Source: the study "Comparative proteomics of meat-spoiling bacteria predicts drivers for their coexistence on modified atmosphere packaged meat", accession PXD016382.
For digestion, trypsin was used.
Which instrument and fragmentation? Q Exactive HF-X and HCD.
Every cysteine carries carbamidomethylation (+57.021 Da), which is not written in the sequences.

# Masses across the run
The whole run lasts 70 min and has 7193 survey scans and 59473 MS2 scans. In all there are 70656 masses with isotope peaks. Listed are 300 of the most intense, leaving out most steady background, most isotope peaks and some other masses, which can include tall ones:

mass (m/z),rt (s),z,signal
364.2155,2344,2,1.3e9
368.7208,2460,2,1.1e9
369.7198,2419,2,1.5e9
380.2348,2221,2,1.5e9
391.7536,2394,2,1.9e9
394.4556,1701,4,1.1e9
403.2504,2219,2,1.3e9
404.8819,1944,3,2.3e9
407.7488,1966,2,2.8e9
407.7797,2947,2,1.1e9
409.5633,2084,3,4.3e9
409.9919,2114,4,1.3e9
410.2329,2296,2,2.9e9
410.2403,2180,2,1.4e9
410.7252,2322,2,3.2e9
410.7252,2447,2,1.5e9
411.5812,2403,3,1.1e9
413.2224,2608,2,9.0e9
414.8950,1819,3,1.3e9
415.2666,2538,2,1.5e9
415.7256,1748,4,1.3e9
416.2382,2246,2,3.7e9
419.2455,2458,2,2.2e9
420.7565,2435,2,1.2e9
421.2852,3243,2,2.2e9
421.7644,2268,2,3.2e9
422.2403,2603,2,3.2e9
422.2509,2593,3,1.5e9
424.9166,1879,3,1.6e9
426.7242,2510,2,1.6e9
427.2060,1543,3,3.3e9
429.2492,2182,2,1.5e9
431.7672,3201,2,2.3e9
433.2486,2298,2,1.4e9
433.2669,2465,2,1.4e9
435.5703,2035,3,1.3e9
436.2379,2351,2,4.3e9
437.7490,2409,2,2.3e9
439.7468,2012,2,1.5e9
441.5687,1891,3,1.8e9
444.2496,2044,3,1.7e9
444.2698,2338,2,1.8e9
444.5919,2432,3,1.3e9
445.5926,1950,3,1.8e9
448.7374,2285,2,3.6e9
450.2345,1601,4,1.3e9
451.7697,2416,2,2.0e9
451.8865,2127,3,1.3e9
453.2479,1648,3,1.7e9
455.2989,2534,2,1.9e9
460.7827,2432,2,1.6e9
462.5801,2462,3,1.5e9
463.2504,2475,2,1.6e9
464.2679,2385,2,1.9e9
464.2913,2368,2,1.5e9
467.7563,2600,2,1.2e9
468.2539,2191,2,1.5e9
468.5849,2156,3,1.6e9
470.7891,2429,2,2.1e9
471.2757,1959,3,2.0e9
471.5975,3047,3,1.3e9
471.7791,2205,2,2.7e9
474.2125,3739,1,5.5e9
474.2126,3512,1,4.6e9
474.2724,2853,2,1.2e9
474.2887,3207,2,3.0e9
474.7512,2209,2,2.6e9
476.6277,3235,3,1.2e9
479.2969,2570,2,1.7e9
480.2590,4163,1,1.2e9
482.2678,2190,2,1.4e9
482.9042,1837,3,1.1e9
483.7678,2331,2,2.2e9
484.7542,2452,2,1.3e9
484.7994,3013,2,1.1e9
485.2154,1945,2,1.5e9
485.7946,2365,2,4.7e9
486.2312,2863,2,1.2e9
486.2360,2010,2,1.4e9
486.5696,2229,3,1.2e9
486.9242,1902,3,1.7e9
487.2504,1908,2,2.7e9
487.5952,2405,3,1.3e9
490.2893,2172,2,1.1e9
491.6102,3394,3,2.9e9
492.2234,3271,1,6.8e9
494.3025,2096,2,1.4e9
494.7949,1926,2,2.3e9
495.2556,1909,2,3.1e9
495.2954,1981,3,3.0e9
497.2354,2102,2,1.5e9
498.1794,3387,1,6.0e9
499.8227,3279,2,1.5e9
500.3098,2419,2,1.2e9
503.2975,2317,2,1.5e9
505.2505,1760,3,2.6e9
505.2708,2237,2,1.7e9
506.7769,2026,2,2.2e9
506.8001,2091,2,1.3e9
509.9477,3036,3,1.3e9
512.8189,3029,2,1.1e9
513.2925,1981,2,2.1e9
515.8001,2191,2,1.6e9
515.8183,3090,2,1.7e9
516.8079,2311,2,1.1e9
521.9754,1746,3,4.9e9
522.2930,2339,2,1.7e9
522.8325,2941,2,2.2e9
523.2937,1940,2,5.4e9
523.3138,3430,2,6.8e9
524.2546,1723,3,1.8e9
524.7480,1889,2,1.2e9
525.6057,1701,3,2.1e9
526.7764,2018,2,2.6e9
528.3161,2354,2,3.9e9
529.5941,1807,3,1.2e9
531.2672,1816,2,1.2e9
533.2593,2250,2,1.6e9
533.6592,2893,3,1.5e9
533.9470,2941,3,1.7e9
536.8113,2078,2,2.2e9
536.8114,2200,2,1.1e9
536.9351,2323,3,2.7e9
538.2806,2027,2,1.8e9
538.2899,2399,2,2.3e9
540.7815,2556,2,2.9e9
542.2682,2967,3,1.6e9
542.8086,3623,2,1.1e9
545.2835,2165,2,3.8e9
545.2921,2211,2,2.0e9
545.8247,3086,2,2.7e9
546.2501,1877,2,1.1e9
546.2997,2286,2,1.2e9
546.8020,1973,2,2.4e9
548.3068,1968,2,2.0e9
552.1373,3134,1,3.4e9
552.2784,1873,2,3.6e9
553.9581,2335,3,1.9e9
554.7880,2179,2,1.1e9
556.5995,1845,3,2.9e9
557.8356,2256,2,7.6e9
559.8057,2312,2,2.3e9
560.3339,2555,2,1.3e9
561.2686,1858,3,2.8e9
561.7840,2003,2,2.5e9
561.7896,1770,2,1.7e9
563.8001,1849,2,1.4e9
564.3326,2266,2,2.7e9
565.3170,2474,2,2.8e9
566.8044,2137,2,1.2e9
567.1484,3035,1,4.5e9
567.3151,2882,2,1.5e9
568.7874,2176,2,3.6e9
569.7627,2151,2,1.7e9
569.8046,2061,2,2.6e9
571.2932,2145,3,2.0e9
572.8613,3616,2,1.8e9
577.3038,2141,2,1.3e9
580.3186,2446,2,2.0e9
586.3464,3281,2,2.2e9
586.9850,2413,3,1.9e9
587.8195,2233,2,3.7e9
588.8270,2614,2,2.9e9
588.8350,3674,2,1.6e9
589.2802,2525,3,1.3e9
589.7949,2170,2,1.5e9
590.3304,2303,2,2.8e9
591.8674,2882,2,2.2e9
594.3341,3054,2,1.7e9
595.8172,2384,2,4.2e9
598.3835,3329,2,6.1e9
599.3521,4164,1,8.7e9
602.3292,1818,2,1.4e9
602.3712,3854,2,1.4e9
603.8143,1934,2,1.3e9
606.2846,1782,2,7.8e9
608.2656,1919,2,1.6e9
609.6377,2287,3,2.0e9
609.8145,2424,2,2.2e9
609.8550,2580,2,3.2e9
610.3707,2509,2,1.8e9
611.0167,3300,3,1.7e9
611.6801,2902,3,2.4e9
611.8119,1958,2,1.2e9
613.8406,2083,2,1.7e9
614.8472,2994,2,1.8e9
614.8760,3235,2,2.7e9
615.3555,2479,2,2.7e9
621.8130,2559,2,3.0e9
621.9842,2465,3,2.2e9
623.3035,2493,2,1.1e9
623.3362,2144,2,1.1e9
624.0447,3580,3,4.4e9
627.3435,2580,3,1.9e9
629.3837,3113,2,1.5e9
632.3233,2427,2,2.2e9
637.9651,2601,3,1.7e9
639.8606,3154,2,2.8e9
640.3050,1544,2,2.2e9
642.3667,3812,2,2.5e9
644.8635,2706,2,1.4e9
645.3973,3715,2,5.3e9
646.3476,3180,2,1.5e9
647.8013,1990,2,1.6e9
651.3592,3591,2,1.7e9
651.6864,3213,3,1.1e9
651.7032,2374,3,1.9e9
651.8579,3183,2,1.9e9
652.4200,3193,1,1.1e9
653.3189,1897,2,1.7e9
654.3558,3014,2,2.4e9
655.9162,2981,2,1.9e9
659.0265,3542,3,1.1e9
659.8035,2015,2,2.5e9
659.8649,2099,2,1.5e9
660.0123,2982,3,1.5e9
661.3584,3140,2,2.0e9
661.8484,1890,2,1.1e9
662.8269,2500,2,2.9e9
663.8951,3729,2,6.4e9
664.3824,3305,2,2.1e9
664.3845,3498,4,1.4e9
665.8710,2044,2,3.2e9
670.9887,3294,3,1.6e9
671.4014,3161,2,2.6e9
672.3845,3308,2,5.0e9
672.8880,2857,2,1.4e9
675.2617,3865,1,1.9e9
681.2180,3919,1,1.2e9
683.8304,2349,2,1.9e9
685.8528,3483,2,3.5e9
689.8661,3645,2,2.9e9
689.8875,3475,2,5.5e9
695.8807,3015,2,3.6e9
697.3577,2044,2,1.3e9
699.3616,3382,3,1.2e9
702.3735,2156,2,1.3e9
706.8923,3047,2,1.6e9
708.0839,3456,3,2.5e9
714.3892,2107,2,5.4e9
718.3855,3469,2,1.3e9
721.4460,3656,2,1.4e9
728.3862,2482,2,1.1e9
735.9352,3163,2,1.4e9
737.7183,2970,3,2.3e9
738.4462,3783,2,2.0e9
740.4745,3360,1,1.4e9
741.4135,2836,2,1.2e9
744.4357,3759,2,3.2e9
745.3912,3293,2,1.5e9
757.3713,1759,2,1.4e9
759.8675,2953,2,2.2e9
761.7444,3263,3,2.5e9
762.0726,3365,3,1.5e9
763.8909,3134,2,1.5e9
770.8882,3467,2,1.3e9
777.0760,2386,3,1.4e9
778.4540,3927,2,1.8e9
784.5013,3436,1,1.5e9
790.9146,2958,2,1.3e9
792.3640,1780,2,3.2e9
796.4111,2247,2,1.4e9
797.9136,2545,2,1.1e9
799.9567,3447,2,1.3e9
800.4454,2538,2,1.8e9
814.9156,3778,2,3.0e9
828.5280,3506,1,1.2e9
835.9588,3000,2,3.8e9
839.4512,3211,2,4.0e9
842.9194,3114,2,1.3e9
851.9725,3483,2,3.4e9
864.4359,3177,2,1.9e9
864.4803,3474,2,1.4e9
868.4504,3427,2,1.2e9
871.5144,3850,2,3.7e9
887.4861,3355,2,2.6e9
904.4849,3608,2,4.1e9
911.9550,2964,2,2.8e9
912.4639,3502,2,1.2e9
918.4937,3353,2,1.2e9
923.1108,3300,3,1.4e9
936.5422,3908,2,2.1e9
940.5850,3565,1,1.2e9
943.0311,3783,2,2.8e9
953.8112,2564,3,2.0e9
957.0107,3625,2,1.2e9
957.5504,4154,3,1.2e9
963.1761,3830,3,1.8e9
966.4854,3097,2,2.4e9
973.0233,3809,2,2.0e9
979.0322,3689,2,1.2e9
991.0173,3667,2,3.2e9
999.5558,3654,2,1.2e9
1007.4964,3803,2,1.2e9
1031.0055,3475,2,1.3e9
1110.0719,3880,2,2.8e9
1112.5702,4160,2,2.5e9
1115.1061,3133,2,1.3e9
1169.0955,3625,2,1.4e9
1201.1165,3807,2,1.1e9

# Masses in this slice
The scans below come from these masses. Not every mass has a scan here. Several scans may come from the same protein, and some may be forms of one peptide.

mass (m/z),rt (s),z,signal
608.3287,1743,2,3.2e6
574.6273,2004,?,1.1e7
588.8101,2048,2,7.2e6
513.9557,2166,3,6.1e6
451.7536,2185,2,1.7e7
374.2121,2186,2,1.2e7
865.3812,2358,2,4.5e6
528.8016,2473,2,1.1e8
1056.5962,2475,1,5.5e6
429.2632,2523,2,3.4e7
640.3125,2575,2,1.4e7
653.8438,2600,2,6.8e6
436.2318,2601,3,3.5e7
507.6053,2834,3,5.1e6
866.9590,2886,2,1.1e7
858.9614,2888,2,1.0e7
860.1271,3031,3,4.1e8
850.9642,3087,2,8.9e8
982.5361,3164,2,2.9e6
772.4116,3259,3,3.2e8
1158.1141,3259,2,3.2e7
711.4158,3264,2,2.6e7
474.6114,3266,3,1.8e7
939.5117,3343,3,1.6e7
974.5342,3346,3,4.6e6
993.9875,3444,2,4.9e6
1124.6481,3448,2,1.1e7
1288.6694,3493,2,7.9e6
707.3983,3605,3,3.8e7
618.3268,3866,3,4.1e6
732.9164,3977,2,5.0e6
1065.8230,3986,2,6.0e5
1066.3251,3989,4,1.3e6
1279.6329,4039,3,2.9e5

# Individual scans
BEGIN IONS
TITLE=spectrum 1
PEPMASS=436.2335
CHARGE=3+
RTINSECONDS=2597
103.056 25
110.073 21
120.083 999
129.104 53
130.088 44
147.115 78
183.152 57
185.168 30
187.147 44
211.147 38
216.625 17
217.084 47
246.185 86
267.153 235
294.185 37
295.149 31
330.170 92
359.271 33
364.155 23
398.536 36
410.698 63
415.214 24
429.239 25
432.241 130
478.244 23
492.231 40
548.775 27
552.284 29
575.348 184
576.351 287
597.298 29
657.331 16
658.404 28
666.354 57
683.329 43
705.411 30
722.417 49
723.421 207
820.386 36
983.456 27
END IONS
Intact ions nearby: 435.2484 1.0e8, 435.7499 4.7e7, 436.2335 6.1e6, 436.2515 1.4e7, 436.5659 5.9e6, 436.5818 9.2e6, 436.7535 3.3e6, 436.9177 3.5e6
Potential peptides:
1) LPLYHMDVYR | 0.90
Protein: tRNA threonylcarbamoyladenosine biosynthesis protein TsaE (tsaE, A0AAW8R5Q3)
Annotated peaks:
| m/z | ion |
|---|---|
| 410.698 | y(6)^2 |
| 183.152 | a(2) |
| 683.329 | y(5) |
| 492.231 | y(7)^2 |
| 211.147 | b(2) |
| 398.536 | y(9)^3 |
| 820.386 | y(6) |
| 597.298 | y(9)^2 |
| 552.284 | y(4) |
| 548.775 | y(8)^2 |
| 983.456 | y(7) |
| 110.073 | imm(H) |

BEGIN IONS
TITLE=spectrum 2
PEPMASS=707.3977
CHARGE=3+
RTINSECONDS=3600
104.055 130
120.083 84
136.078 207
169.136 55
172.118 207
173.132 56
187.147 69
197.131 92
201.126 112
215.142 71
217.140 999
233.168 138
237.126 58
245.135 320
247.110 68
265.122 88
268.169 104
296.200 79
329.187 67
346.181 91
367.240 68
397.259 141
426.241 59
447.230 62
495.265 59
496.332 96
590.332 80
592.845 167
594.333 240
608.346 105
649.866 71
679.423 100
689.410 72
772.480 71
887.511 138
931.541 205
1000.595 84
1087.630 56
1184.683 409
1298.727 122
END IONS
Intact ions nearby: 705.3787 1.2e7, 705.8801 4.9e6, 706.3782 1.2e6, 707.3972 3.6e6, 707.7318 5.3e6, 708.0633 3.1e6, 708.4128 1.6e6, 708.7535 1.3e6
Potential peptides:
1) MIYTVTLNPSIDYIVHLK | 0.99
Protein: Tagatose-6-phosphate kinase (pfkB, A0A7Z8CY49)
Annotated peaks:
| m/z | ion |
|---|---|
| 217.140 | a(2) |
| 1184.683 | y(10) |
| 245.135 | b(2) |
| 136.078 | imm(Y) |
| 592.845 | y(10)^2 |
| 397.259 | y(3) |
| 887.511 | y(7) |
| 104.055 | imm(M) |
| 1298.727 | y(11) |
| 201.126 | int TV |
| 496.332 | y(4) |
| 197.131 | int TL-H2O |
| 265.122 | int YT |
| 1000.595 | y(8) |
| 215.142 | int TL |
| 772.480 | y(6) |
| 649.866 | y(11)^2 |
| 187.147 | int TL-CO |
| 247.110 | int YT-H2O |
| 329.187 | int TLN |
| 426.241 | int TLNP |
| 237.126 | int YT-CO |
| 1087.630 | y(9) |
| 173.132 | int TV-CO |

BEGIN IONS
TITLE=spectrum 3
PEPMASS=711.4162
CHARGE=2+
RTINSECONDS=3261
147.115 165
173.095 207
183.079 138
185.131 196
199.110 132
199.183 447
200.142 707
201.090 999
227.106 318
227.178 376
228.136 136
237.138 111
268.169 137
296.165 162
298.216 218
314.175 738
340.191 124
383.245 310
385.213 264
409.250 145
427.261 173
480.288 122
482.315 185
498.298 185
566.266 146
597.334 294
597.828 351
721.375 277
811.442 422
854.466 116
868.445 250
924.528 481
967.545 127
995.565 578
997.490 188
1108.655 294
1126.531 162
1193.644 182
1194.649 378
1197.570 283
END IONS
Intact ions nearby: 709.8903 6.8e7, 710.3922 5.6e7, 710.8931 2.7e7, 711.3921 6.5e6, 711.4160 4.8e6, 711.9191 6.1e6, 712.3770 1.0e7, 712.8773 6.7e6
Potential peptides:
1) EAILALVDDVHVK | 0.99
Protein: Tagatose-6-phosphate kinase (pfkB, A0A7Z8CY49)
Annotated peaks:
| m/z | ion |
|---|---|
| 201.090 | b(2) |
| 314.175 | b(3) |
| 995.565 | y(9) |
| 924.528 | y(8) |
| 811.442 | y(7) |
| 383.245 | y(3) |
| 1108.655 | y(10) |
| 173.095 | a(2) |
| 185.131 | int AI |
| 498.298 | b(5) |
| 482.315 | y(4) |
| 427.261 | b(4) |
| 147.115 | y(1) |
| 296.165 | b(3)-H2O |
| 409.250 | b(4)-H2O |
| 183.079 | b(2)-H2O |
| 480.288 | b(5)-H2O |
| 237.138 | int VH |
Probably mixed in: LLAEEFGSMTGIR, charge 2, m/z 712.38; its peaks: b(2) 227.178, b(3) 298.216, y(7) 721.375, y(8) 868.445, y(9) 997.490, y(10) 1126.531, y(11) 1197.570

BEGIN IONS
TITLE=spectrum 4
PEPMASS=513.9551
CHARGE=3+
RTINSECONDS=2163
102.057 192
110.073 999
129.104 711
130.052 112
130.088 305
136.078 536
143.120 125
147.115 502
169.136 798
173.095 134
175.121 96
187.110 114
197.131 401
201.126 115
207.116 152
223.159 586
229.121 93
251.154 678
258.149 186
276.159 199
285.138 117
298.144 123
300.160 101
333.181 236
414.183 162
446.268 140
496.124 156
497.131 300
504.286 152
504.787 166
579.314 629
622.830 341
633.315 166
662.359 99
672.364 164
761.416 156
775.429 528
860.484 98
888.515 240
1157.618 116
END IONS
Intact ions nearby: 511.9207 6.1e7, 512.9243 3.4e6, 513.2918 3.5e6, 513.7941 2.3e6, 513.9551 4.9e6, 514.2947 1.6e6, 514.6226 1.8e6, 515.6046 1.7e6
Potential peptides:
1) PVVSPAEVKVEEEK | 0.99
Protein: Small ribosomal subunit protein bS16 (rpsP, A0A2R8A0L3)
Annotated peaks:
| m/z | ion |
|---|---|
| 169.136 | a(2) |
| 129.104 | y(1)-H2O |
| 579.314 | y(10)^2 |
| 147.115 | y(1) |
| 197.131 | b(2) |
| 622.830 | y(11)^2 |
| 130.088 | y(1)-NH3 |
| 276.159 | y(2) |
| 102.057 | imm(E) |
| 258.149 | y(2)-H2O |
| 633.315 | y(5) |
| 672.364 | y(12)^2 |
| 761.416 | y(6) |
| 298.144 | int PAE |
| 1157.618 | y(10) |
| 300.160 | int AEV |
| 662.359 | b(7)-H2O |
| 860.484 | y(7) |

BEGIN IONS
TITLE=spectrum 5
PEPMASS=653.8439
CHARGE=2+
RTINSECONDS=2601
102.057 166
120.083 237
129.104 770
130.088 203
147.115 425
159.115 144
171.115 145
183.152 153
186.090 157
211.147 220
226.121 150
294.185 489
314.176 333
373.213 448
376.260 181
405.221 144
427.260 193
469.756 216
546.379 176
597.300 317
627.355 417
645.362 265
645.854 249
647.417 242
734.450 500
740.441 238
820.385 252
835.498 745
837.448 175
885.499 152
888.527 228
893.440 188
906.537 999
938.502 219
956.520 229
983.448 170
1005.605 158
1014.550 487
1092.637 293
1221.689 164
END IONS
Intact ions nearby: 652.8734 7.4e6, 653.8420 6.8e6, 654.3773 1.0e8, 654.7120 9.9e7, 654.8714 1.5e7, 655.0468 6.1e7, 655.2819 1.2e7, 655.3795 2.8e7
The same neutral mass as scan 1, in a different charge state and at about the same time. Shared peaks include scan 1's b(2), y(6), y(7) and y(9)^2.
Potential peptides:
1) LPLYHMDVYR | 0.90
Protein: tRNA threonylcarbamoyladenosine biosynthesis protein TsaE (tsaE, A0AAW8R5Q3)
Annotated peaks:
| m/z | ion |
|---|---|
| 597.300 | y(9)^2 |
| 820.385 | y(6) |
| 211.147 | b(2) |
| 983.448 | y(7) |
| 183.152 | a(2) |

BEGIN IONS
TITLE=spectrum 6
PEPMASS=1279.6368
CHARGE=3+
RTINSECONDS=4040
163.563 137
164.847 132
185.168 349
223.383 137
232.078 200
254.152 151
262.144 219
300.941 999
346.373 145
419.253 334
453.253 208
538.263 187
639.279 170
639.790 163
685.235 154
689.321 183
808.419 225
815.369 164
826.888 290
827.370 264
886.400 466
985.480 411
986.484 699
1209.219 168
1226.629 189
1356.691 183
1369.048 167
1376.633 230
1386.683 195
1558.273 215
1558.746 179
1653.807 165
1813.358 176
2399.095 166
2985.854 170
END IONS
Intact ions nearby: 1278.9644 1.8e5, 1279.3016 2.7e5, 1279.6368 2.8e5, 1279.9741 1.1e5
Potential peptides:
1) LVPMGEDFSERDLVFEPVGAQYEQIVANYFEDK as its M+2 isotope | 0.40
2) LVPMGEDFSERDLVFEPVGAQ[+0.9840]YEQIVANYFEDK as its M+1 isotope | 0.15
Protein: tRNA threonylcarbamoyladenosine biosynthesis protein TsaE (tsaE, A0AAW8R5Q3), if the peptide is right
Annotated peaks (best match):
| m/z | ion |
|---|---|
| 986.484 | y(8)+i |
| 886.400 | y(7) |
| 985.480 | y(8) |
| 185.168 | a(2) |
| 1376.633 | b(12) |
| 262.144 | y(2) |
| 453.253 | int PVGAQ |
| 1226.629 | y(10) |
| 538.263 | y(4) |
| 1356.691 | y(23)-H2O^2 |
| 815.369 | y(6) |
| 254.152 | int PVG |

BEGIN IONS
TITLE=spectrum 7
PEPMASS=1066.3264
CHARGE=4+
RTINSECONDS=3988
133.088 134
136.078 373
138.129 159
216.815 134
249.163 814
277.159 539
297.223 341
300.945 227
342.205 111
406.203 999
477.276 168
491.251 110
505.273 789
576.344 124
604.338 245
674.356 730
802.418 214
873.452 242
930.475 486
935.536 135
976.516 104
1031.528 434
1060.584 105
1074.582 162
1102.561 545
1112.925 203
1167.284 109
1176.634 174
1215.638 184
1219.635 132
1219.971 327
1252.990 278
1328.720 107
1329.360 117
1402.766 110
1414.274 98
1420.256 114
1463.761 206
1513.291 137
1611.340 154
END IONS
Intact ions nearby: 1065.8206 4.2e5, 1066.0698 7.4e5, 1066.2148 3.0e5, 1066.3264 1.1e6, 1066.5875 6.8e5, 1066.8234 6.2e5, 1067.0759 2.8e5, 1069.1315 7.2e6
Potential peptides:
1) YIEVVGTYNPVVSPAEVKVEEEKVLSWLATGAQPSDTVR as its M+2 isotope | 0.85
Protein: Small ribosomal subunit protein bS16 (rpsP, A0A2R8A0L3)
Annotated peaks:
| m/z | ion |
|---|---|
| 406.203 | b(3) |
| 249.163 | a(2) |
| 505.273 | b(4) |
| 674.356 | y(6) |
| 1102.561 | y(11) |
| 277.159 | b(2) |
| 930.475 | y(9) |
| 1031.528 | y(10) |
| 136.078 | imm(Y) |
| 1219.971 | y(34)^3+i |
| 604.338 | b(5) |
| 873.452 | y(8) |
| 802.418 | y(7) |
| 1463.761 | y(27)^2 |
| 1215.638 | y(12) |
| 477.276 | a(4) |
| 1074.582 | y(30)^3 |
| 1611.340 | y(30)^2 |
| 1513.291 | y(28)^2 |
| 1219.635 | y(34)^3 |
| 576.344 | a(5) |
| 1420.256 | y(26)^2 |
| 342.205 | int IEV |
| 1328.720 | y(37)^3 |

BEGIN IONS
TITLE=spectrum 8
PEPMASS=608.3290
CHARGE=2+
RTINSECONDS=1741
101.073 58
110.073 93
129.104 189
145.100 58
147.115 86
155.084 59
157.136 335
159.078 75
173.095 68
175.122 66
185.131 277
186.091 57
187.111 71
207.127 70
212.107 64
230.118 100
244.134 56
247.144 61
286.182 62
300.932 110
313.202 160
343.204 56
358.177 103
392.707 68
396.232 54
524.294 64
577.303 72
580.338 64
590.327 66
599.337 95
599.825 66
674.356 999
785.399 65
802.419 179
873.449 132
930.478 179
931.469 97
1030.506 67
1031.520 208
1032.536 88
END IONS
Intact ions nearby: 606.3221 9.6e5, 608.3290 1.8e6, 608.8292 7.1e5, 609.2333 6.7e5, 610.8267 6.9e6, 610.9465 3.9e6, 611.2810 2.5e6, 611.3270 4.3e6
Potential peptides:
1) LATGAQPSDTVR | 0.99
Protein: Small ribosomal subunit protein bS16 (rpsP, A0A2R8A0L3)
Annotated peaks:
| m/z | ion |
|---|---|
| 674.356 | y(6) |
| 157.136 | a(2) |
| 185.131 | b(2) |
| 1031.520 | y(10) |
| 930.478 | y(9) |
| 802.419 | y(7) |
| 873.449 | y(8) |
| 358.177 | int TGAQ |
| 230.118 | int ATG |
| 159.078 | int TG |
| 577.303 | y(5) |
| 392.707 | y(7)-H2O^2 |
| 173.095 | int AT |
| 175.122 | y(1) |
| 599.825 | parent-NH3^2 |
| 785.399 | y(7)-NH3 |
| 524.294 | b(6)-H2O |
| 212.107 | int ATG-H2O |
| 286.182 | b(3) |
| 155.084 | int AT-H2O |
| 145.100 | int AT-CO |
| 101.073 | imm(Q) |
| 343.204 | b(4) |
| 396.232 | b(5)-H2O |

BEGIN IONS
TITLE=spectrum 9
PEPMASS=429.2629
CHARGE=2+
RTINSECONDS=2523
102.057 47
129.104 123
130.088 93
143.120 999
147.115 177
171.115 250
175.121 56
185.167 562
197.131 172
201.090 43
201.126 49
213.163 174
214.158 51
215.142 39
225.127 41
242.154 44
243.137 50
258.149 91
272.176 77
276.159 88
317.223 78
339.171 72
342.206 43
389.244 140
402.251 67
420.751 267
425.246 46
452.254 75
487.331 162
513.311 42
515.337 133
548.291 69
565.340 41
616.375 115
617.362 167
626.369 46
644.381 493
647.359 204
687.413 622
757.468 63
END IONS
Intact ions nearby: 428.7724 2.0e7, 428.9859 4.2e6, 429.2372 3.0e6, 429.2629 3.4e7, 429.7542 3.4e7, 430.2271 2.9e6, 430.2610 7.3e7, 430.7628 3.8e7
Potential peptides:
1) GIAEGLGIK | 0.75
2) GLAEGLGIK | 0.25
Protein: tRNA threonylcarbamoyladenosine biosynthesis protein TsaE (tsaE, A0AAW8R5Q3)
Annotated peaks (best match):
| m/z | ion |
|---|---|
| 143.120 | a(2) |
| 687.413 | y(7) |
| 420.751 | parent-NH3^2 |
| 171.115 | b(2) |
| 147.115 | y(1) |
| 487.331 | y(5) |
| 129.104 | y(1)-H2O |
| 616.375 | y(6) |
| 130.088 | y(1)-NH3 |
| 317.223 | y(3) |
| 214.158 | a(3) |
| 102.057 | imm(E) |
| 242.154 | b(3) |
| 201.090 | int AE |

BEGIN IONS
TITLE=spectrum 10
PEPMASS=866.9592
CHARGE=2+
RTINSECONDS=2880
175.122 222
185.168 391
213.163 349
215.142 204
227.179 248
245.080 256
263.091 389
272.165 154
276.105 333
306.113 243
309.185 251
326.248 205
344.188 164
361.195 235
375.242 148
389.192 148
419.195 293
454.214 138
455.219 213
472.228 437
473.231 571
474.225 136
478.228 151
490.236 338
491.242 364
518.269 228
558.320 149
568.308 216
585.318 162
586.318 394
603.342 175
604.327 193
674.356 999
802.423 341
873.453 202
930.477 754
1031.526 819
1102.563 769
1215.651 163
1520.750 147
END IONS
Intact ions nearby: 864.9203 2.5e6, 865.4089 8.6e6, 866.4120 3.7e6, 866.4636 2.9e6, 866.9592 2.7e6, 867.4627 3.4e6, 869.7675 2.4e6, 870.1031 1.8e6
Compared with scan 8, this peptide measures about 517.26 Da heavier. Recurring here: scan 8's y(1), y(6), y(7), y(8), y(9) and y(10).
Potential peptides:
1) VLSW[+31.9898]LATGAQPSDTVR | 0.90
Protein: Small ribosomal subunit protein bS16 (rpsP, A0A2R8A0L3)
Annotated peaks:
| m/z | ion |
|---|---|
| 674.356 | y(6) |
| 1031.526 | y(10) |
| 1102.563 | y(11) |
| 930.477 | y(9) |
| 185.168 | a(2) |
| 213.163 | b(2) |
| 802.423 | y(7) |
| 490.236 | int SW[+31.9898]LA |
| 419.195 | int LSW[+31.9898] |
| 306.113 | int SW[+31.9898] |
| 518.269 | b(4) |
| 175.122 | y(1) |
| 873.453 | y(8) |
| 1215.651 | y(12) |
| 375.242 | y(3) |
| 1520.750 | y(14) |

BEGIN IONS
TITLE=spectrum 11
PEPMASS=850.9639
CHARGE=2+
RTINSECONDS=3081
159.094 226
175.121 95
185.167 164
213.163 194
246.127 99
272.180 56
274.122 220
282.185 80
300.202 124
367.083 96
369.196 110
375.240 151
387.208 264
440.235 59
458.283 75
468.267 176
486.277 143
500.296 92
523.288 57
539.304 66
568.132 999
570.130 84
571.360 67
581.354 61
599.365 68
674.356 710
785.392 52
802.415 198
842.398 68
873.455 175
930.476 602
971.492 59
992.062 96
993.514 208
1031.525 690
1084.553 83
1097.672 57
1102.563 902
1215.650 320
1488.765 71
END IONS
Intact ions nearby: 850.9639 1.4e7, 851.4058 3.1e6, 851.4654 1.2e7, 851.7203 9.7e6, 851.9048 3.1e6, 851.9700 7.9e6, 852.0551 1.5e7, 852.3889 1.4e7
Against scan 10, the neutral mass is about 31.99 Da lighter. Shared peaks include scan 10's y(3), y(6), y(7), y(8), y(9), y(10), y(11) and y(12). Moved by the same mass: scan 10's b(4) to 486.277, y(14) to 1488.765.
Potential peptides:
1) VLSWLATGAQPSDTVR | 0.99
Protein: Small ribosomal subunit protein bS16 (rpsP, A0A2R8A0L3)
Annotated peaks:
| m/z | ion |
|---|---|
| 1102.563 | y(11) |
| 674.356 | y(6) |
| 1031.525 | y(10) |
| 930.476 | y(9) |
| 1215.650 | y(12) |
| 387.208 | int LSW |
| 159.094 | imm(W) |
| 274.122 | int SW |
| 802.415 | y(7) |
| 213.163 | b(2) |
| 468.267 | b(4)-H2O |
| 873.455 | y(8) |
| 185.167 | a(2) |
| 375.240 | y(3) |
| 486.277 | b(4) |
| 369.196 | int LSW-H2O |
| 246.127 | int SW-CO |
| 175.121 | y(1) |
| 500.296 | int LSWL |
| 1084.553 | y(11)-H2O |
| 282.185 | b(3)-H2O |
| 458.283 | a(4) |
| 1488.765 | y(14) |
| 599.365 | b(5) |
| 581.354 | b(5)-H2O |
| 785.392 | y(7)-NH3 |

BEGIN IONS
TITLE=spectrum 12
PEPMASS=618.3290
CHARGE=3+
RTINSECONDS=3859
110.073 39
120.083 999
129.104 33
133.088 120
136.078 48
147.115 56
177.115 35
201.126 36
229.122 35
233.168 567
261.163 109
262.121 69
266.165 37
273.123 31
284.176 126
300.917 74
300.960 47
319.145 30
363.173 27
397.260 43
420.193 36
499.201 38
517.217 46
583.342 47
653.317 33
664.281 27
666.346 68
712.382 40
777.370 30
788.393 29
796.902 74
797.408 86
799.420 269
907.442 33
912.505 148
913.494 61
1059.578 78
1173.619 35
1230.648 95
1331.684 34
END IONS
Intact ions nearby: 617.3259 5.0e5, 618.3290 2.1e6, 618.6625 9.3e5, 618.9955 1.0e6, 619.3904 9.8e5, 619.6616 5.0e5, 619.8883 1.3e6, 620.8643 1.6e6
Potential peptides:
1) FLGGFTGNFISEWLHK | 0.99
Protein: Tagatose-6-phosphate kinase (pfkB, A0A7Z8CY49)
Annotated peaks:
| m/z | ion |
|---|---|
| 120.083 | imm(F) |
| 233.168 | a(2) |
| 799.420 | y(6) |
| 912.505 | y(7) |
| 284.176 | y(2) |
| 261.163 | b(2) |
| 1230.648 | y(10) |
| 797.408 | y(14)^2+i |
| 1059.578 | y(8) |
| 796.902 | y(14)^2 |
| 262.121 | int NF |
| 666.346 | y(11)^2 |
| 147.115 | y(1) |
| 583.342 | y(4) |
| 397.260 | y(3) |
| 712.382 | y(5) |
| 110.073 | imm(H) |
| 266.165 | y(2)-H2O |
| 420.193 | int FTGN |
| 201.126 | int IS |
| 1173.619 | y(9) |
| 1331.684 | y(11) |
| 129.104 | y(1)-H2O |
| 273.123 | int TGN |
| 319.145 | int GNF |
| 777.370 | b(8)-NH3 |
| 788.393 | y(14)-NH3^2 |
| 363.173 | int GGFT |

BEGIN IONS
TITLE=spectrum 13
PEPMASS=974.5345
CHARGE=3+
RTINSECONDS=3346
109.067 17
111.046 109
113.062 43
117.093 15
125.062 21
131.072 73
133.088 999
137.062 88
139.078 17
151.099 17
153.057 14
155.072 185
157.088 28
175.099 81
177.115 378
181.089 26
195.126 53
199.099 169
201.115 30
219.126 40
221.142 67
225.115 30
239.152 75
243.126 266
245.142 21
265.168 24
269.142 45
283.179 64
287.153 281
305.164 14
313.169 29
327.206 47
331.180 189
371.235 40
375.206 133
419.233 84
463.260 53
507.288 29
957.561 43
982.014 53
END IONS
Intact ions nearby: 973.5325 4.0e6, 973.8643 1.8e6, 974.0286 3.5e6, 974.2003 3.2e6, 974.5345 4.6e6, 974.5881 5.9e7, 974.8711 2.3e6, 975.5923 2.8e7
Potential peptides: unknown

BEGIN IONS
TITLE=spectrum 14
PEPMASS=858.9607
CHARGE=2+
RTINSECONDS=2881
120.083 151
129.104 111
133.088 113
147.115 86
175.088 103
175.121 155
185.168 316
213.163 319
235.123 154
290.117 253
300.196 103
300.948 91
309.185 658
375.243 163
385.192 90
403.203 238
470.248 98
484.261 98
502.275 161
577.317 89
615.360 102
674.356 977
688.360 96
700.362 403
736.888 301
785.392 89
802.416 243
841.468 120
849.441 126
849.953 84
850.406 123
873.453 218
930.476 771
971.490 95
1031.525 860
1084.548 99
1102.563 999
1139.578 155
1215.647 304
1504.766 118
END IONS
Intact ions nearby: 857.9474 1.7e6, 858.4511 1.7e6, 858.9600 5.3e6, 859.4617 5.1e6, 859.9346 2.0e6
Relative to scan 11, the neutral mass is about 15.99 Da heavier. Shared peaks include that scan's y(3), y(6), y(7), y(8), y(9), y(10), y(11) and y(12). Shifted by that mass: that scan's b(4) to 502.275, b(5) to 615.360, y(14) to 1504.766.
Potential peptides:
1) VLSW[+15.9949]LATGAQPSDTVR | 0.90
Protein: Small ribosomal subunit protein bS16 (rpsP, A0A2R8A0L3)
Annotated peaks:
| m/z | ion |
|---|---|
| 1102.563 | y(11) |
| 674.356 | y(6) |
| 1031.525 | y(10) |
| 930.476 | y(9) |
| 700.362 | y(13)-H2O^2 |
| 213.163 | b(2) |
| 185.168 | a(2) |
| 1215.647 | y(12) |
| 290.117 | int SW[+15.9949] |
| 802.416 | y(7) |
| 403.203 | int LSW[+15.9949] |
| 873.453 | y(8) |
| 375.243 | y(3) |
| 502.275 | b(4) |
| 175.121 | y(1) |
| 1504.766 | y(14) |
| 300.196 | b(3) |
| 615.360 | b(5) |
| 1084.548 | y(11)-H2O |
| 484.261 | b(4)-H2O |
| 385.192 | int LSW[+15.9949]-H2O |
| 785.392 | y(7)-NH3 |
| 849.953 | parent-H2O^2 |

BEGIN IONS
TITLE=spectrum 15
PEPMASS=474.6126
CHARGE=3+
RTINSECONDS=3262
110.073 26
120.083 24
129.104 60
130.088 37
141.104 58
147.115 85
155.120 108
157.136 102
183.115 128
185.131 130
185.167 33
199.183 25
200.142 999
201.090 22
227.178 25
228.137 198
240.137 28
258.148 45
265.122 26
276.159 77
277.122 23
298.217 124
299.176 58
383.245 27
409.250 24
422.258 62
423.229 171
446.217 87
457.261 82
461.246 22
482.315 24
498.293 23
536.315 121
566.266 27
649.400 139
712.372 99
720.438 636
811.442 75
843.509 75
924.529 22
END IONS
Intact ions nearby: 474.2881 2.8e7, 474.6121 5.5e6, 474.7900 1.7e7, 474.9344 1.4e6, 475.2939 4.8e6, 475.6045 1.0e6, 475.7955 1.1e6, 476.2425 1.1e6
The same neutral mass as scan 3, at another charge and at about the same time. Shared peaks include scan 3's b(2), y(1), y(3), y(4), y(7) and y(8).
Potential peptides:
1) EAILALVDDVHVK | 0.90
Protein: Tagatose-6-phosphate kinase (pfkB, A0A7Z8CY49)
Annotated peaks:
| m/z | ion |
|---|---|
| 712.372 | y(6) |
| 147.115 | y(1) |
| 811.442 | y(7) |
| 129.104 | y(1)-H2O |
| 299.176 | y(5)^2 |
| 130.088 | y(1)-NH3 |
| 383.245 | y(3) |
| 110.073 | imm(H) |
| 482.315 | y(4) |
| 409.250 | b(4)-H2O |
| 924.529 | y(8) |
| 201.090 | b(2) |
Probably mixed in: NIALLFEK, charge 2, m/z 474.29; its peaks: b(2) 228.137, y(2) 276.159, y(3) 423.229, y(4) 536.315, y(5) 649.400, y(6) 720.438

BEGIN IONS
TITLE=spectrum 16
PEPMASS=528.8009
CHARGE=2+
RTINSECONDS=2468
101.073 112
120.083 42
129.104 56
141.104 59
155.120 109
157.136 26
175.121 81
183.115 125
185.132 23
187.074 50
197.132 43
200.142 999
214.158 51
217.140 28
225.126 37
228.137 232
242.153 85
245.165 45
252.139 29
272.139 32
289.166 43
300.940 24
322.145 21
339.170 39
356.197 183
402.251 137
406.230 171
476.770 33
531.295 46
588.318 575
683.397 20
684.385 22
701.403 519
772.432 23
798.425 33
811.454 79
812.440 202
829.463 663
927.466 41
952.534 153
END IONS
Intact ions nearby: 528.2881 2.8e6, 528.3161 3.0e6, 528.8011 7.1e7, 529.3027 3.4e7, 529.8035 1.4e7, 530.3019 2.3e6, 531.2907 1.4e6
Potential peptides:
1) NIQLGELNR | 0.99
Protein: Tagatose-6-phosphate kinase (pfkB, A0A7Z8CY49)
Annotated peaks:
| m/z | ion |
|---|---|
| 200.142 | a(2) |
| 829.463 | y(7) |
| 588.318 | y(5) |
| 701.403 | y(6) |
| 228.137 | b(2) |
| 812.440 | y(7)-NH3 |
| 356.197 | b(3) |
| 406.230 | y(7)-H2O^2 |
| 402.251 | y(3) |
| 101.073 | imm(Q) |
| 242.153 | int IQ |
| 175.121 | y(1) |
| 811.454 | y(7)-H2O |
| 214.158 | int IQ-CO |
| 187.074 | int GE |
| 531.295 | y(4) |
| 289.166 | y(2) |
| 339.170 | b(3)-NH3 |
| 272.139 | y(2)-NH3 |
| 683.397 | y(6)-H2O |

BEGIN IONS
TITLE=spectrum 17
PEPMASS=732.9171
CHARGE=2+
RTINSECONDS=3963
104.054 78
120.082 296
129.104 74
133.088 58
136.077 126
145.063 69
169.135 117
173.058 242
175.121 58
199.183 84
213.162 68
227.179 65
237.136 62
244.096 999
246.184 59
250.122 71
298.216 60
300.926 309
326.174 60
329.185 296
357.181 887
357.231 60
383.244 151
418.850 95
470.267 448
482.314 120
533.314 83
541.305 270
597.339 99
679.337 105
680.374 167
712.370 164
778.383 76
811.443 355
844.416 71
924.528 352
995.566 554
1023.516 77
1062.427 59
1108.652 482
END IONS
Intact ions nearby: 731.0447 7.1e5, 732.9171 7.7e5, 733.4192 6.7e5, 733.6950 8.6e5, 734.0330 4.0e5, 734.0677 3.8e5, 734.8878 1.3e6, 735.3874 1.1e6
Against scan 3, the neutral mass is about 43.00 Da heavier. Recurring here: that scan's y(3), y(4), y(7), y(8), y(9) and y(10). Moved by the same mass: that scan's b(2) to 244.096, b(3) to 357.181, b(4) to 470.267, b(5) to 541.305.
Potential peptides:
1) [+43.0058]-EAILALVDDVHVK | 0.90
Protein: Tagatose-6-phosphate kinase (pfkB, A0A7Z8CY49)
Annotated peaks:
| m/z | ion |
|---|---|
| 244.096 | b(2) |
| 357.181 | b(3) |
| 995.566 | y(9) |
| 1108.652 | y(10) |
| 470.267 | b(4) |
| 811.443 | y(7) |
| 924.528 | y(8) |
| 329.185 | a(3) |
| 541.305 | b(5) |
| 173.058 | b(1) |
| 712.370 | y(6) |
| 383.244 | y(3) |
| 482.314 | y(4) |
| 597.339 | y(5) |
| 199.183 | int IL-CO |
| 129.104 | y(1)-H2O |
| 145.063 | a(1) |
| 213.162 | int LV |
| 227.179 | int IL |
| 237.136 | int VH |
| 298.216 | int AIL |
| 246.184 | y(2) |

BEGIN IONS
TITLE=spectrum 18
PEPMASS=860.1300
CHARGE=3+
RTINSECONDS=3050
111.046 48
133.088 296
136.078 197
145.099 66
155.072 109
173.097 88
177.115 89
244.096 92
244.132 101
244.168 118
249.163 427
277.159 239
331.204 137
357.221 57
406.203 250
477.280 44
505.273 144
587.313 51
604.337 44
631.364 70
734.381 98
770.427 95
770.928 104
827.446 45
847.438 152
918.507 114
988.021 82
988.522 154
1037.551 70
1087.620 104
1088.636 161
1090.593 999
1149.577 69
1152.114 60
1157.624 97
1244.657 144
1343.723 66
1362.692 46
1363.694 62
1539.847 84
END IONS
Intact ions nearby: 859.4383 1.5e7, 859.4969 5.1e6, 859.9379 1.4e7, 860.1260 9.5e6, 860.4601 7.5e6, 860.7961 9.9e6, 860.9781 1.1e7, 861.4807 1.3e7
Potential peptides:
1) YIEVVGTYNPVVSPAEVKVEEEK | 0.90
Protein: Small ribosomal subunit protein bS16 (rpsP, A0A2R8A0L3)
Annotated peaks:
| m/z | ion |
|---|---|
| 249.163 | a(2) |
| 406.203 | b(3) |
| 277.159 | b(2) |
| 136.078 | imm(Y) |
| 988.522 | y(18)^2+i |
| 1244.657 | y(11) |
| 505.273 | b(4) |
| 770.928 | y(14)^2+i |
| 1157.624 | y(10) |
| 770.427 | y(14)^2 |
| 1539.847 | y(14) |
| 988.021 | y(18)^2 |
| 1037.551 | y(19)^2 |
| 1343.723 | y(12) |
| 1152.114 | b(21)^2 |
| 357.221 | int EVK |
| 827.446 | y(15)^2 |
| 477.280 | a(4) |
| 604.337 | b(5) |

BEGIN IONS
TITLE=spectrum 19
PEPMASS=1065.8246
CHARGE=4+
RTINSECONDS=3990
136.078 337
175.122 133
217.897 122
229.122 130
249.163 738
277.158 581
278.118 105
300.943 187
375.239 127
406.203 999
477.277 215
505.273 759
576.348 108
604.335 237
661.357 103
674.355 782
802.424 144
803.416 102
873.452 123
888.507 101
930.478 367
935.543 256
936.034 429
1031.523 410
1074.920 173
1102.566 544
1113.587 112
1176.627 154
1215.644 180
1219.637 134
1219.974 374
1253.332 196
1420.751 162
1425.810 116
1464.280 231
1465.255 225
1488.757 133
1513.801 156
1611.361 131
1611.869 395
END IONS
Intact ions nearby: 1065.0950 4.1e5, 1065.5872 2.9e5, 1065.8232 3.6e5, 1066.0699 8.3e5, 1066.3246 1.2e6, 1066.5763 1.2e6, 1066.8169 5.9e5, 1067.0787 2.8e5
Against scan 18, this peptide measures about 1681.90 Da heavier. Recurring here: that scan's b(2), b(3), b(4) and b(5). Shifted by that mass, divided by the ion's charge: scan 18's y(14)^2 to 1611.361 (y(30)^2 here).
Potential peptides:
1) YIEVVGTYNPVVSPAEVKVEEEKVLSWLATGAQPSDTVR | 0.90
Protein: Small ribosomal subunit protein bS16 (rpsP, A0A2R8A0L3)
Annotated peaks:
| m/z | ion |
|---|---|
| 406.203 | b(3) |
| 674.355 | y(6) |
| 505.273 | b(4) |
| 249.163 | a(2) |
| 277.158 | b(2) |
| 1102.566 | y(11) |
| 1031.523 | y(10) |
| 1611.869 | y(30)^2+i |
| 1219.974 | y(34)^3+i |
| 930.478 | y(9) |
| 136.078 | imm(Y) |
| 604.335 | b(5) |
| 477.277 | a(4) |
| 1215.644 | y(12) |
| 1420.751 | parent^3 |
| 802.424 | y(7) |
| 1219.637 | y(34)^3 |
| 175.122 | y(1) |
| 1488.757 | y(14) |
| 1611.361 | y(30)^2 |
| 229.122 | int EV |
| 375.239 | y(3) |
| 873.452 | y(8) |
| 576.348 | a(5) |
| 278.118 | int YN |
| 661.357 | b(6) |

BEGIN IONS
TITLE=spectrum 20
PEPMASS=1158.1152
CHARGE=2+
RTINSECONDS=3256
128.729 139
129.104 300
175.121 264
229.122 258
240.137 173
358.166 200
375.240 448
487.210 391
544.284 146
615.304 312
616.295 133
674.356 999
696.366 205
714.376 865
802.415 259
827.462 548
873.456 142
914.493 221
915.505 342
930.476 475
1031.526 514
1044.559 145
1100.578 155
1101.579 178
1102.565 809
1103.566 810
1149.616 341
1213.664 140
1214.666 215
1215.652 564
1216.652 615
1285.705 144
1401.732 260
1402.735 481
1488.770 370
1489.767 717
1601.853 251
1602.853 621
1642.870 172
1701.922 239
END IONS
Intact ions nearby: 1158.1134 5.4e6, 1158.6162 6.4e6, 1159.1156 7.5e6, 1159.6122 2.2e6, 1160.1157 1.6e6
Relative to scan 11, the neutral mass is about 614.30 Da heavier. Shared peaks include scan 11's y(6), y(7), y(8), y(9), y(10), y(11), y(12) and y(14). Shifted by that mass: scan 11's b(2) to 827.462 (b(7) here), b(4) to 1100.578 (b(9) here), b(5) to 1213.664 (b(10) here).
Potential peptides:
1) VEEEKVLSWLATGAQPSDTVR | 0.99
Protein: Small ribosomal subunit protein bS16 (rpsP, A0A2R8A0L3)
Annotated peaks:
| m/z | ion |
|---|---|
| 674.356 | y(6) |
| 714.376 | b(6) |
| 1103.566 | y(11)+i |
| 1102.565 | y(11) |
| 1216.652 | y(12)+i |
| 1215.652 | y(12) |
| 827.462 | b(7) |
| 1031.526 | y(10) |
| 930.476 | y(9) |
| 375.240 | y(3) |
| 487.210 | b(4) |
| 1488.770 | y(14) |
| 615.304 | b(5) |
| 175.121 | y(1) |
| 1401.732 | y(13) |
| 802.415 | y(7) |
| 229.122 | b(2) |
| 1601.853 | y(15) |
| 914.493 | b(8) |
| 696.366 | b(6)-H2O |
| 358.166 | b(3) |
| 1101.579 | b(9)+i |
| 1100.578 | b(9) |
| 873.456 | y(8) |
| 1213.664 | b(10) |

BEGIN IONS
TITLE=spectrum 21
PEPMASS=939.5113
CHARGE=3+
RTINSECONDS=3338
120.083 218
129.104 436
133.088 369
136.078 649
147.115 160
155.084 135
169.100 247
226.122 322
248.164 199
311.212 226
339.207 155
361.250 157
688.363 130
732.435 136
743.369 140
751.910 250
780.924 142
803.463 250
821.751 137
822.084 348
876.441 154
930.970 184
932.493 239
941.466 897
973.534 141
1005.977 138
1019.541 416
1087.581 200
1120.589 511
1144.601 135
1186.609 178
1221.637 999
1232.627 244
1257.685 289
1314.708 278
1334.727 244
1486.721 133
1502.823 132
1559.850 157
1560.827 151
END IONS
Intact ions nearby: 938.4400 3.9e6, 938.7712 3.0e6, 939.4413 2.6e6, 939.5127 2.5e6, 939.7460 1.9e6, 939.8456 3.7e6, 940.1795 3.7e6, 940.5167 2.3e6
Potential peptides:
1) LKSVSETEVNGLGPAITTSEAEELLTK | 0.99
Protein: Tagatose-6-phosphate kinase (pfkB, A0A7Z8CY49)
Annotated peaks:
| m/z | ion |
|---|---|
| 1221.637 | y(11) |
| 1120.589 | y(10) |
| 129.104 | y(1)-H2O |
| 1019.541 | y(9) |
| 226.122 | int GPA |
| 1257.685 | b(12) |
| 1314.708 | b(13) |
| 751.910 | y(14)^2 |
| 803.463 | y(7) |
| 169.100 | int PA |
| 1334.727 | y(12) |
| 311.212 | b(3)-H2O |
| 1087.581 | b(10) |
| 248.164 | y(2) |
| 1186.609 | y(23)-NH3^2 |
| 147.115 | y(1) |
| 361.250 | y(3) |
| 1559.850 | y(15) |
| 339.207 | int LGPA |
| 973.534 | b(9) |
| 155.084 | int GP |
| 1144.601 | b(11) |
| 1502.823 | y(14) |

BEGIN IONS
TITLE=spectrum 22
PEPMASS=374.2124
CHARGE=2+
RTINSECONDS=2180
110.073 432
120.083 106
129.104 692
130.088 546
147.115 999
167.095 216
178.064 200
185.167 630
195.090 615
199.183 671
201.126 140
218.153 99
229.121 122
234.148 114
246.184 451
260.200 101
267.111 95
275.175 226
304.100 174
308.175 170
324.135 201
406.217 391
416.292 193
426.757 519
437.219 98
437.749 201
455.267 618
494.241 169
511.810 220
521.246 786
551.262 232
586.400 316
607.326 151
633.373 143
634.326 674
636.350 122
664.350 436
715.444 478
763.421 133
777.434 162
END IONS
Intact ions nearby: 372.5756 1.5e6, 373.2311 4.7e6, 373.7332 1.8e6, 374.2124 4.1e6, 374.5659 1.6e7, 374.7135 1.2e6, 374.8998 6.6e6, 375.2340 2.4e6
Potential peptides:
1) LLDMGAK | 0.99
Protein: Tagatose-6-phosphate kinase (pfkB, A0A7Z8CY49)
Annotated peaks:
| m/z | ion |
|---|---|
| 147.115 | y(1) |
| 521.246 | y(5) |
| 129.104 | y(1)-H2O |
| 634.326 | y(6) |
| 199.183 | a(2) |
| 130.088 | y(1)-NH3 |
| 406.217 | y(4) |
| 275.175 | y(3) |
| 304.100 | int DMG |
| 201.126 | y(2)-NH3 |
| 218.153 | y(2) |
Probably mixed in: VIGHEGIGIVK, charge 3, m/z 374.57; its peaks: y(2) 246.184, y(4) 416.292, y(6) 586.400, y(7) 715.444, b(8) 763.421

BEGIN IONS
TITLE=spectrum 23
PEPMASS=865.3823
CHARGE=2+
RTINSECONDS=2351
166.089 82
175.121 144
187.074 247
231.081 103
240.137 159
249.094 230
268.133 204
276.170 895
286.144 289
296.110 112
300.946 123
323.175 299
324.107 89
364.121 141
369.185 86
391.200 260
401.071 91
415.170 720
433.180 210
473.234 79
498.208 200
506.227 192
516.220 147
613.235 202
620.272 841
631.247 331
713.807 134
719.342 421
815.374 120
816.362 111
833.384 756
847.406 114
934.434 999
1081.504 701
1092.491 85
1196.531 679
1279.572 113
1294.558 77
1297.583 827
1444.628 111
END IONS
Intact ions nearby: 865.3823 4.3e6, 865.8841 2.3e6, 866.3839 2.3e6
Potential peptides:
1) EGVM[+15.9949]TDFTNVNDDTR | 0.99
Protein: Tagatose-6-phosphate kinase (pfkB, A0A7Z8CY49)
Annotated peaks:
| m/z | ion |
|---|---|
| 934.434 | y(8) |
| 276.170 | y(2) |
| 620.272 | y(5) |
| 1297.583 | y(11) |
| 833.384 | y(7) |
| 415.170 | b(4)-H2O |
| 1081.504 | y(9) |
| 1196.531 | y(10) |
| 719.342 | y(6) |
| 631.247 | b(6)-H2O |
| 286.144 | b(3) |
| 391.200 | y(3) |
| 187.074 | b(2) |
| 249.094 | int M[+15.9949]T |
| 433.180 | b(4) |
| 268.133 | b(3)-H2O |
| 506.227 | y(4) |
| 516.220 | b(5)-H2O |
| 175.121 | y(1) |
| 364.121 | int M[+15.9949]TD |
| 713.807 | y(12)-H2O^2 |
| 815.374 | y(7)-H2O |
| 1279.572 | y(11)-H2O |
| 816.362 | y(7)-NH3 |
| 1444.628 | y(12) |
| 231.081 | int M[+15.9949]T-H2O |
| 369.185 | b(4)-CH4SO |

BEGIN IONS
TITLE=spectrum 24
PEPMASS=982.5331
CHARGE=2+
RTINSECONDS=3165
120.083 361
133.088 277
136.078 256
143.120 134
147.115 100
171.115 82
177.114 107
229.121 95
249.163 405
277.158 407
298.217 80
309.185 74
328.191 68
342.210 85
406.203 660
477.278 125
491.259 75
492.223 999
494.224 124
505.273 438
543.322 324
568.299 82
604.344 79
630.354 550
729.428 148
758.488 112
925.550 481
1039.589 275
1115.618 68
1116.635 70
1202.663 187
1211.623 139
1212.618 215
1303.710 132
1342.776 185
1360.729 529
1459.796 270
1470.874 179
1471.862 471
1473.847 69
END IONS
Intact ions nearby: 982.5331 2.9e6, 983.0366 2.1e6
Relative to scan 18, the neutral mass is about 614.32 Da lighter. Shared peaks include scan 18's b(2), b(3), b(4) and b(5). Shifted by that mass: that scan's y(11) to 630.354 (y(6) here), y(14) to 925.550 (y(9) here).
Potential peptides:
1) YIEVVGTYNPVVSPAEVK | 0.99
Protein: Small ribosomal subunit protein bS16 (rpsP, A0A2R8A0L3)
Annotated peaks:
| m/z | ion |
|---|---|
| 406.203 | b(3) |
| 630.354 | y(6) |
| 1360.729 | y(13) |
| 925.550 | y(9) |
| 505.273 | b(4) |
| 277.158 | b(2) |
| 249.163 | a(2) |
| 543.322 | y(5) |
| 1039.589 | y(10) |
| 1459.796 | y(14) |
| 136.078 | imm(Y) |
| 1202.663 | y(11) |
| 729.428 | y(7) |
| 1303.710 | y(12) |
| 477.278 | a(4) |
| 147.115 | y(1) |
| 229.121 | int EV |
| 342.210 | int IEV |
| 604.344 | b(5) |
| 328.191 | int EVV |

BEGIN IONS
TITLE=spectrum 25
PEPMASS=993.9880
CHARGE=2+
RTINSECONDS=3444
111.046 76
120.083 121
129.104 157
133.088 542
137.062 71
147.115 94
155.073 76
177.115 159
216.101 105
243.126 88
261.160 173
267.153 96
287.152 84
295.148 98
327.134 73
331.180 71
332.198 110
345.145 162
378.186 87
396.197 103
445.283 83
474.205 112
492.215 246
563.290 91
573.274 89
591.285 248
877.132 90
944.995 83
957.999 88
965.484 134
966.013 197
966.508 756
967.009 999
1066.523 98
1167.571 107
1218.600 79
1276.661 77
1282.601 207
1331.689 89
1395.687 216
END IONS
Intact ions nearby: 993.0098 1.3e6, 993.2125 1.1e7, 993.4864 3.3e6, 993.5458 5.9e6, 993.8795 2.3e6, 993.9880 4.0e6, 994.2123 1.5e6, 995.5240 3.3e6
Potential peptides:
1) SGAEFVIDTTGSDLM[+15.9949]DALK as its M+1 isotope | 0.90
Protein: Tagatose-6-phosphate kinase (pfkB, A0A7Z8CY49)
Annotated peaks:
| m/z | ion |
|---|---|
| 591.285 | b(6) |
| 492.215 | b(5) |
| 1395.687 | y(13) |
| 1282.601 | y(12) |
| 345.145 | b(4) |
| 129.104 | y(1)-H2O |
| 120.083 | imm(F) |
| 474.205 | b(5)-H2O |
| 1167.571 | y(11) |
| 216.101 | b(3) |
| 1066.523 | y(10) |
| 147.115 | y(1) |
| 563.290 | a(6) |
| 573.274 | b(6)-H2O |
| 1331.689 | y(13)-CH4SO |
| 1218.600 | y(12)-CH4SO |
| 327.134 | b(4)-H2O |

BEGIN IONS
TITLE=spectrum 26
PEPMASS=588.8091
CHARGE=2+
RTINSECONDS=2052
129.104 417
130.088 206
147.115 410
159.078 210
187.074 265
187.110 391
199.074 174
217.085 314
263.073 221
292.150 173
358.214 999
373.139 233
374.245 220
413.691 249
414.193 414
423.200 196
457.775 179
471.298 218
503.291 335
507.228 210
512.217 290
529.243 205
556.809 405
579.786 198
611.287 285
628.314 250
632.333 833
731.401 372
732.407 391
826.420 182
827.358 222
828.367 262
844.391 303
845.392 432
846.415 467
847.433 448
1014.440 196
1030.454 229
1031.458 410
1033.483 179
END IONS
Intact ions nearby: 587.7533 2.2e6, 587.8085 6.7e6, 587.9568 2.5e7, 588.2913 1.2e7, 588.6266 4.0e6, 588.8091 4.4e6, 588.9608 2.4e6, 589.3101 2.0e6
Potential peptides:
1) M[+15.9949]DSDLKLPGGK | 0.90
Protein: Tagatose-6-phosphate kinase (pfkB, A0A7Z8CY49)
Annotated peaks:
| m/z | ion |
|---|---|
| 358.214 | y(4) |
| 129.104 | y(1)-H2O |
| 147.115 | y(1) |
| 556.809 | parent-CH4SO^2 |
| 187.110 | y(2)-NH3 |
| 263.073 | b(2) |
| 471.298 | y(5) |
| 130.088 | y(1)-NH3 |
| 457.775 | y(9)^2 |
| 199.074 | b(2)-CH4SO |
Probably mixed in: QDREVTDADVEENIK, charge 3, m/z 587.62; its peaks: y(3) 374.245, y(4) 503.291, b(4) 529.243, b(5) 628.314, y(5) 632.333, y(6) 731.401, b(7) 844.391, b(9) 1030.454

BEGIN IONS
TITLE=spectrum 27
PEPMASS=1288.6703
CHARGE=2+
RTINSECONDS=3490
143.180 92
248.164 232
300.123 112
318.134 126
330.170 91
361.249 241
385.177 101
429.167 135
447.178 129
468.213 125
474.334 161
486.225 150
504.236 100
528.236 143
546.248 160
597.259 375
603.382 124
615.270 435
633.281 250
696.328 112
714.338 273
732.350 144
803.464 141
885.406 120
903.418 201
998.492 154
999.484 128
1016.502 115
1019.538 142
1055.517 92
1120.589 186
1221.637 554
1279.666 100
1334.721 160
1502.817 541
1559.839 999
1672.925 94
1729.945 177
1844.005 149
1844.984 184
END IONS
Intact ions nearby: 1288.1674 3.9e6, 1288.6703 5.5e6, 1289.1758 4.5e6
Potential peptides:
1) SVSETEVNGLGPAITTSEAEELLTK as its M+1 isotope | 0.99
Protein: Tagatose-6-phosphate kinase (pfkB, A0A7Z8CY49)
Annotated peaks:
| m/z | ion |
|---|---|
| 1559.839 | y(15) |
| 1221.637 | y(11) |
| 1502.817 | y(14) |
| 615.270 | b(6)-H2O |
| 714.338 | b(7)-H2O |
| 633.281 | b(6) |
| 361.249 | y(3) |
| 248.164 | y(2) |
| 903.418 | b(9) |
| 1120.589 | y(10) |
| 1729.945 | y(17) |
| 474.334 | y(4) |
| 1334.721 | y(12) |
| 998.492 | b(10)-H2O |
| 486.225 | b(5)-H2O |
| 1844.005 | y(18) |
| 732.350 | b(7) |
| 1019.538 | y(9) |
| 803.464 | y(7) |
| 447.178 | int SETE |
| 999.484 | b(10)-NH3 |
| 318.134 | int SET |
| 603.382 | y(5) |
| 885.406 | b(9)-H2O |
| 1016.502 | b(10) |
| 300.123 | int SET-H2O |
| 385.177 | b(4)-H2O |
| 504.236 | b(5) |
| 1279.666 | parent-NH3^2 |
| 1672.925 | y(16) |
| 1055.517 | b(11)-H2O |
| 330.170 | int TEV |

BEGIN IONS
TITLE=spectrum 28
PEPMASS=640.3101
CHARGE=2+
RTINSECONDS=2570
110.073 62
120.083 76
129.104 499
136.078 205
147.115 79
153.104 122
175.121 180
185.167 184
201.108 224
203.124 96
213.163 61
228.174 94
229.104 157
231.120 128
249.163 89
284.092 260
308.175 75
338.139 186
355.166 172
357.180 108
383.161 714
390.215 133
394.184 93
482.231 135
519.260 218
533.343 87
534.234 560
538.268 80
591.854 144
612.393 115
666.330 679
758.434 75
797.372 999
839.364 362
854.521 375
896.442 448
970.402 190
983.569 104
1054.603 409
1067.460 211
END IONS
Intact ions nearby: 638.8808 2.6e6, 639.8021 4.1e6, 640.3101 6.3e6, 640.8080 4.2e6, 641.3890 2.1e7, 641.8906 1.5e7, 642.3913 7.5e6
Potential peptides:
1) LVPMGEDFSER | 0.99
Protein: tRNA threonylcarbamoyladenosine biosynthesis protein TsaE (tsaE, A0AAW8R5Q3)
Annotated peaks:
| m/z | ion |
|---|---|
| 383.161 | y(6)-NH3^2 |
| 534.234 | y(9)^2 |
| 839.364 | y(7) |
| 1067.460 | y(9) |
| 970.402 | y(8) |
| 185.167 | a(2) |
| 175.121 | y(1) |
| 538.268 | y(4) |
| 120.083 | imm(F) |
| 213.163 | b(2) |

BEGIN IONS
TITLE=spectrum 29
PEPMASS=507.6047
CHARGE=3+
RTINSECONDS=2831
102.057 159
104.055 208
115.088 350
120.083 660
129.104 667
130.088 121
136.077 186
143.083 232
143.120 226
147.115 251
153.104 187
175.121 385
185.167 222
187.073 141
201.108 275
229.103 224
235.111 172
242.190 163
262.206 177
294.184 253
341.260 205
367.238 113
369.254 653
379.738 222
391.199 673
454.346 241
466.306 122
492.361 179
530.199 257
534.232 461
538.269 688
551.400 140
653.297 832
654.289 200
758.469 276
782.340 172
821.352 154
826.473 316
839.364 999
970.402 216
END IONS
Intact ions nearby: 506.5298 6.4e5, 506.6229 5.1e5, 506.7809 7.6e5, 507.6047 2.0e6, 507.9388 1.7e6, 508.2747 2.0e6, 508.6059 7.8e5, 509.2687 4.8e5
Relative to scan 28, this peptide measures about 241.19 Da heavier. The peaks in common include scan 28's y(1), y(4), y(7), y(8) and y(9)^2. Moved by the same mass: that scan's b(2) to 454.346 (b(4) here).
Potential peptides:
1) IKLVPMGEDFSER | 0.98
Protein: tRNA threonylcarbamoyladenosine biosynthesis protein TsaE (tsaE, A0AAW8R5Q3)
Annotated peaks:
| m/z | ion |
|---|---|
| 839.364 | y(7) |
| 653.297 | y(5) |
| 538.269 | y(4) |
| 391.199 | y(3) |
| 120.083 | imm(F) |
| 534.232 | y(9)^2 |
| 175.121 | y(1) |
| 201.108 | int PM-CO |
| 530.199 | int PMGED |
| 454.346 | b(4) |
| 229.103 | int PM |
| 970.402 | y(8) |
| 104.055 | imm(M) |
| 341.260 | int KLV |
| 235.111 | int FS |
| 782.340 | y(6) |
| 242.190 | b(2) |
| 102.057 | imm(E) |
| 821.352 | y(7)-H2O |
| 187.073 | int GE |
| 551.400 | b(5) |

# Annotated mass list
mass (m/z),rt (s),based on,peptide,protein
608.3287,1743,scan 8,LATGAQPSDTVR,rpsP
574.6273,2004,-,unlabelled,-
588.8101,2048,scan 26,M[+15.9949]DSDLKLPGGK,pfkB
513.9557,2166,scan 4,PVVSPAEVKVEEEK,rpsP
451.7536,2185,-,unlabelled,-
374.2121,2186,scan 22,LLDMGAK,pfkB
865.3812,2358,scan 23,EGVM[+15.9949]TDFTNVNDDTR,pfkB
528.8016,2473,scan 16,NIQLGELNR,pfkB
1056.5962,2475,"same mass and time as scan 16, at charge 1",NIQLGELNR,pfkB
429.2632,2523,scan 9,GIAEGLGIK (I or L uncertain),tsaE
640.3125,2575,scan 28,LVPMGEDFSER,tsaE
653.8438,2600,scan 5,LPLYHMDVYR,tsaE
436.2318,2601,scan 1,LPLYHMDVYR,tsaE
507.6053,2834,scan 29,IKLVPMGEDFSER,tsaE
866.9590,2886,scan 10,VLSW[+31.9898]LATGAQPSDTVR,rpsP
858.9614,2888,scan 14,VLSW[+15.9949]LATGAQPSDTVR,rpsP
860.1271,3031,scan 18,YIEVVGTYNPVVSPAEVKVEEEK,rpsP
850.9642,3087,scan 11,VLSWLATGAQPSDTVR,rpsP
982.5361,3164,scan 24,YIEVVGTYNPVVSPAEVK,rpsP
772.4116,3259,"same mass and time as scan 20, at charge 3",VEEEKVLSWLATGAQPSDTVR,rpsP
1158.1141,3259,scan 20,VEEEKVLSWLATGAQPSDTVR,rpsP
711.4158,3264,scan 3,EAILALVDDVHVK,pfkB
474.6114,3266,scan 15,EAILALVDDVHVK,pfkB
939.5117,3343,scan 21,LKSVSETEVNGLGPAITTSEAEELLTK,pfkB
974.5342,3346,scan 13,unlabelled,-
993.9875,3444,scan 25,SGAEFVIDTTGSDLM[+15.9949]DALK as its M+1 isotope,pfkB
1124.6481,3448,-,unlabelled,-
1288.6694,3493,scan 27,SVSETEVNGLGPAITTSEAEELLTK as its M+1 isotope,pfkB
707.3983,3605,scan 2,MIYTVTLNPSIDYIVHLK,pfkB
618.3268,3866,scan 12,FLGGFTGNFISEWLHK,pfkB
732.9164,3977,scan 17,[+43.0058]-EAILALVDDVHVK,pfkB
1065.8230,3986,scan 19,YIEVVGTYNPVVSPAEVKVEEEKVLSWLATGAQPSDTVR,rpsP
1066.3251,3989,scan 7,YIEVVGTYNPVVSPAEVKVEEEKVLSWLATGAQPSDTVR as its M+2 isotope,rpsP
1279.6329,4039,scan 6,LVPMGEDFSERDLVFEPVGAQYEQIVANYFEDK as its M+2 isotope (only a guess),"tsaE, if the peptide is right"

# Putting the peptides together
- Scans 1, 5, 9, 28 and 29: 4 peptides of tRNA threonylcarbamoyladenosine biosynthesis protein TsaE (tsaE, A0AAW8R5Q3). These scans cover residues 45-53, 72-81 and 121-133 of its 155 residues. Scan 6 may belong here too.
- Scans 2, 3, 12, 15, 16, 17, 21, 22, 23, 25, 26 and 27: 10 peptides of Tagatose-6-phosphate kinase (pfkB, A0A7Z8CY49). These scans cover residues 1-38, 58-88, 93-119, 154-172, 206-212 and 289-301 of its 304 residues.
- Scans 4, 7, 8, 10, 11, 14, 18, 19, 20 and 24: 7 peptides of Small ribosomal subunit protein bS16 (rpsP, A0A2R8A0L3). These scans cover residues 33-71 of its 90 residues.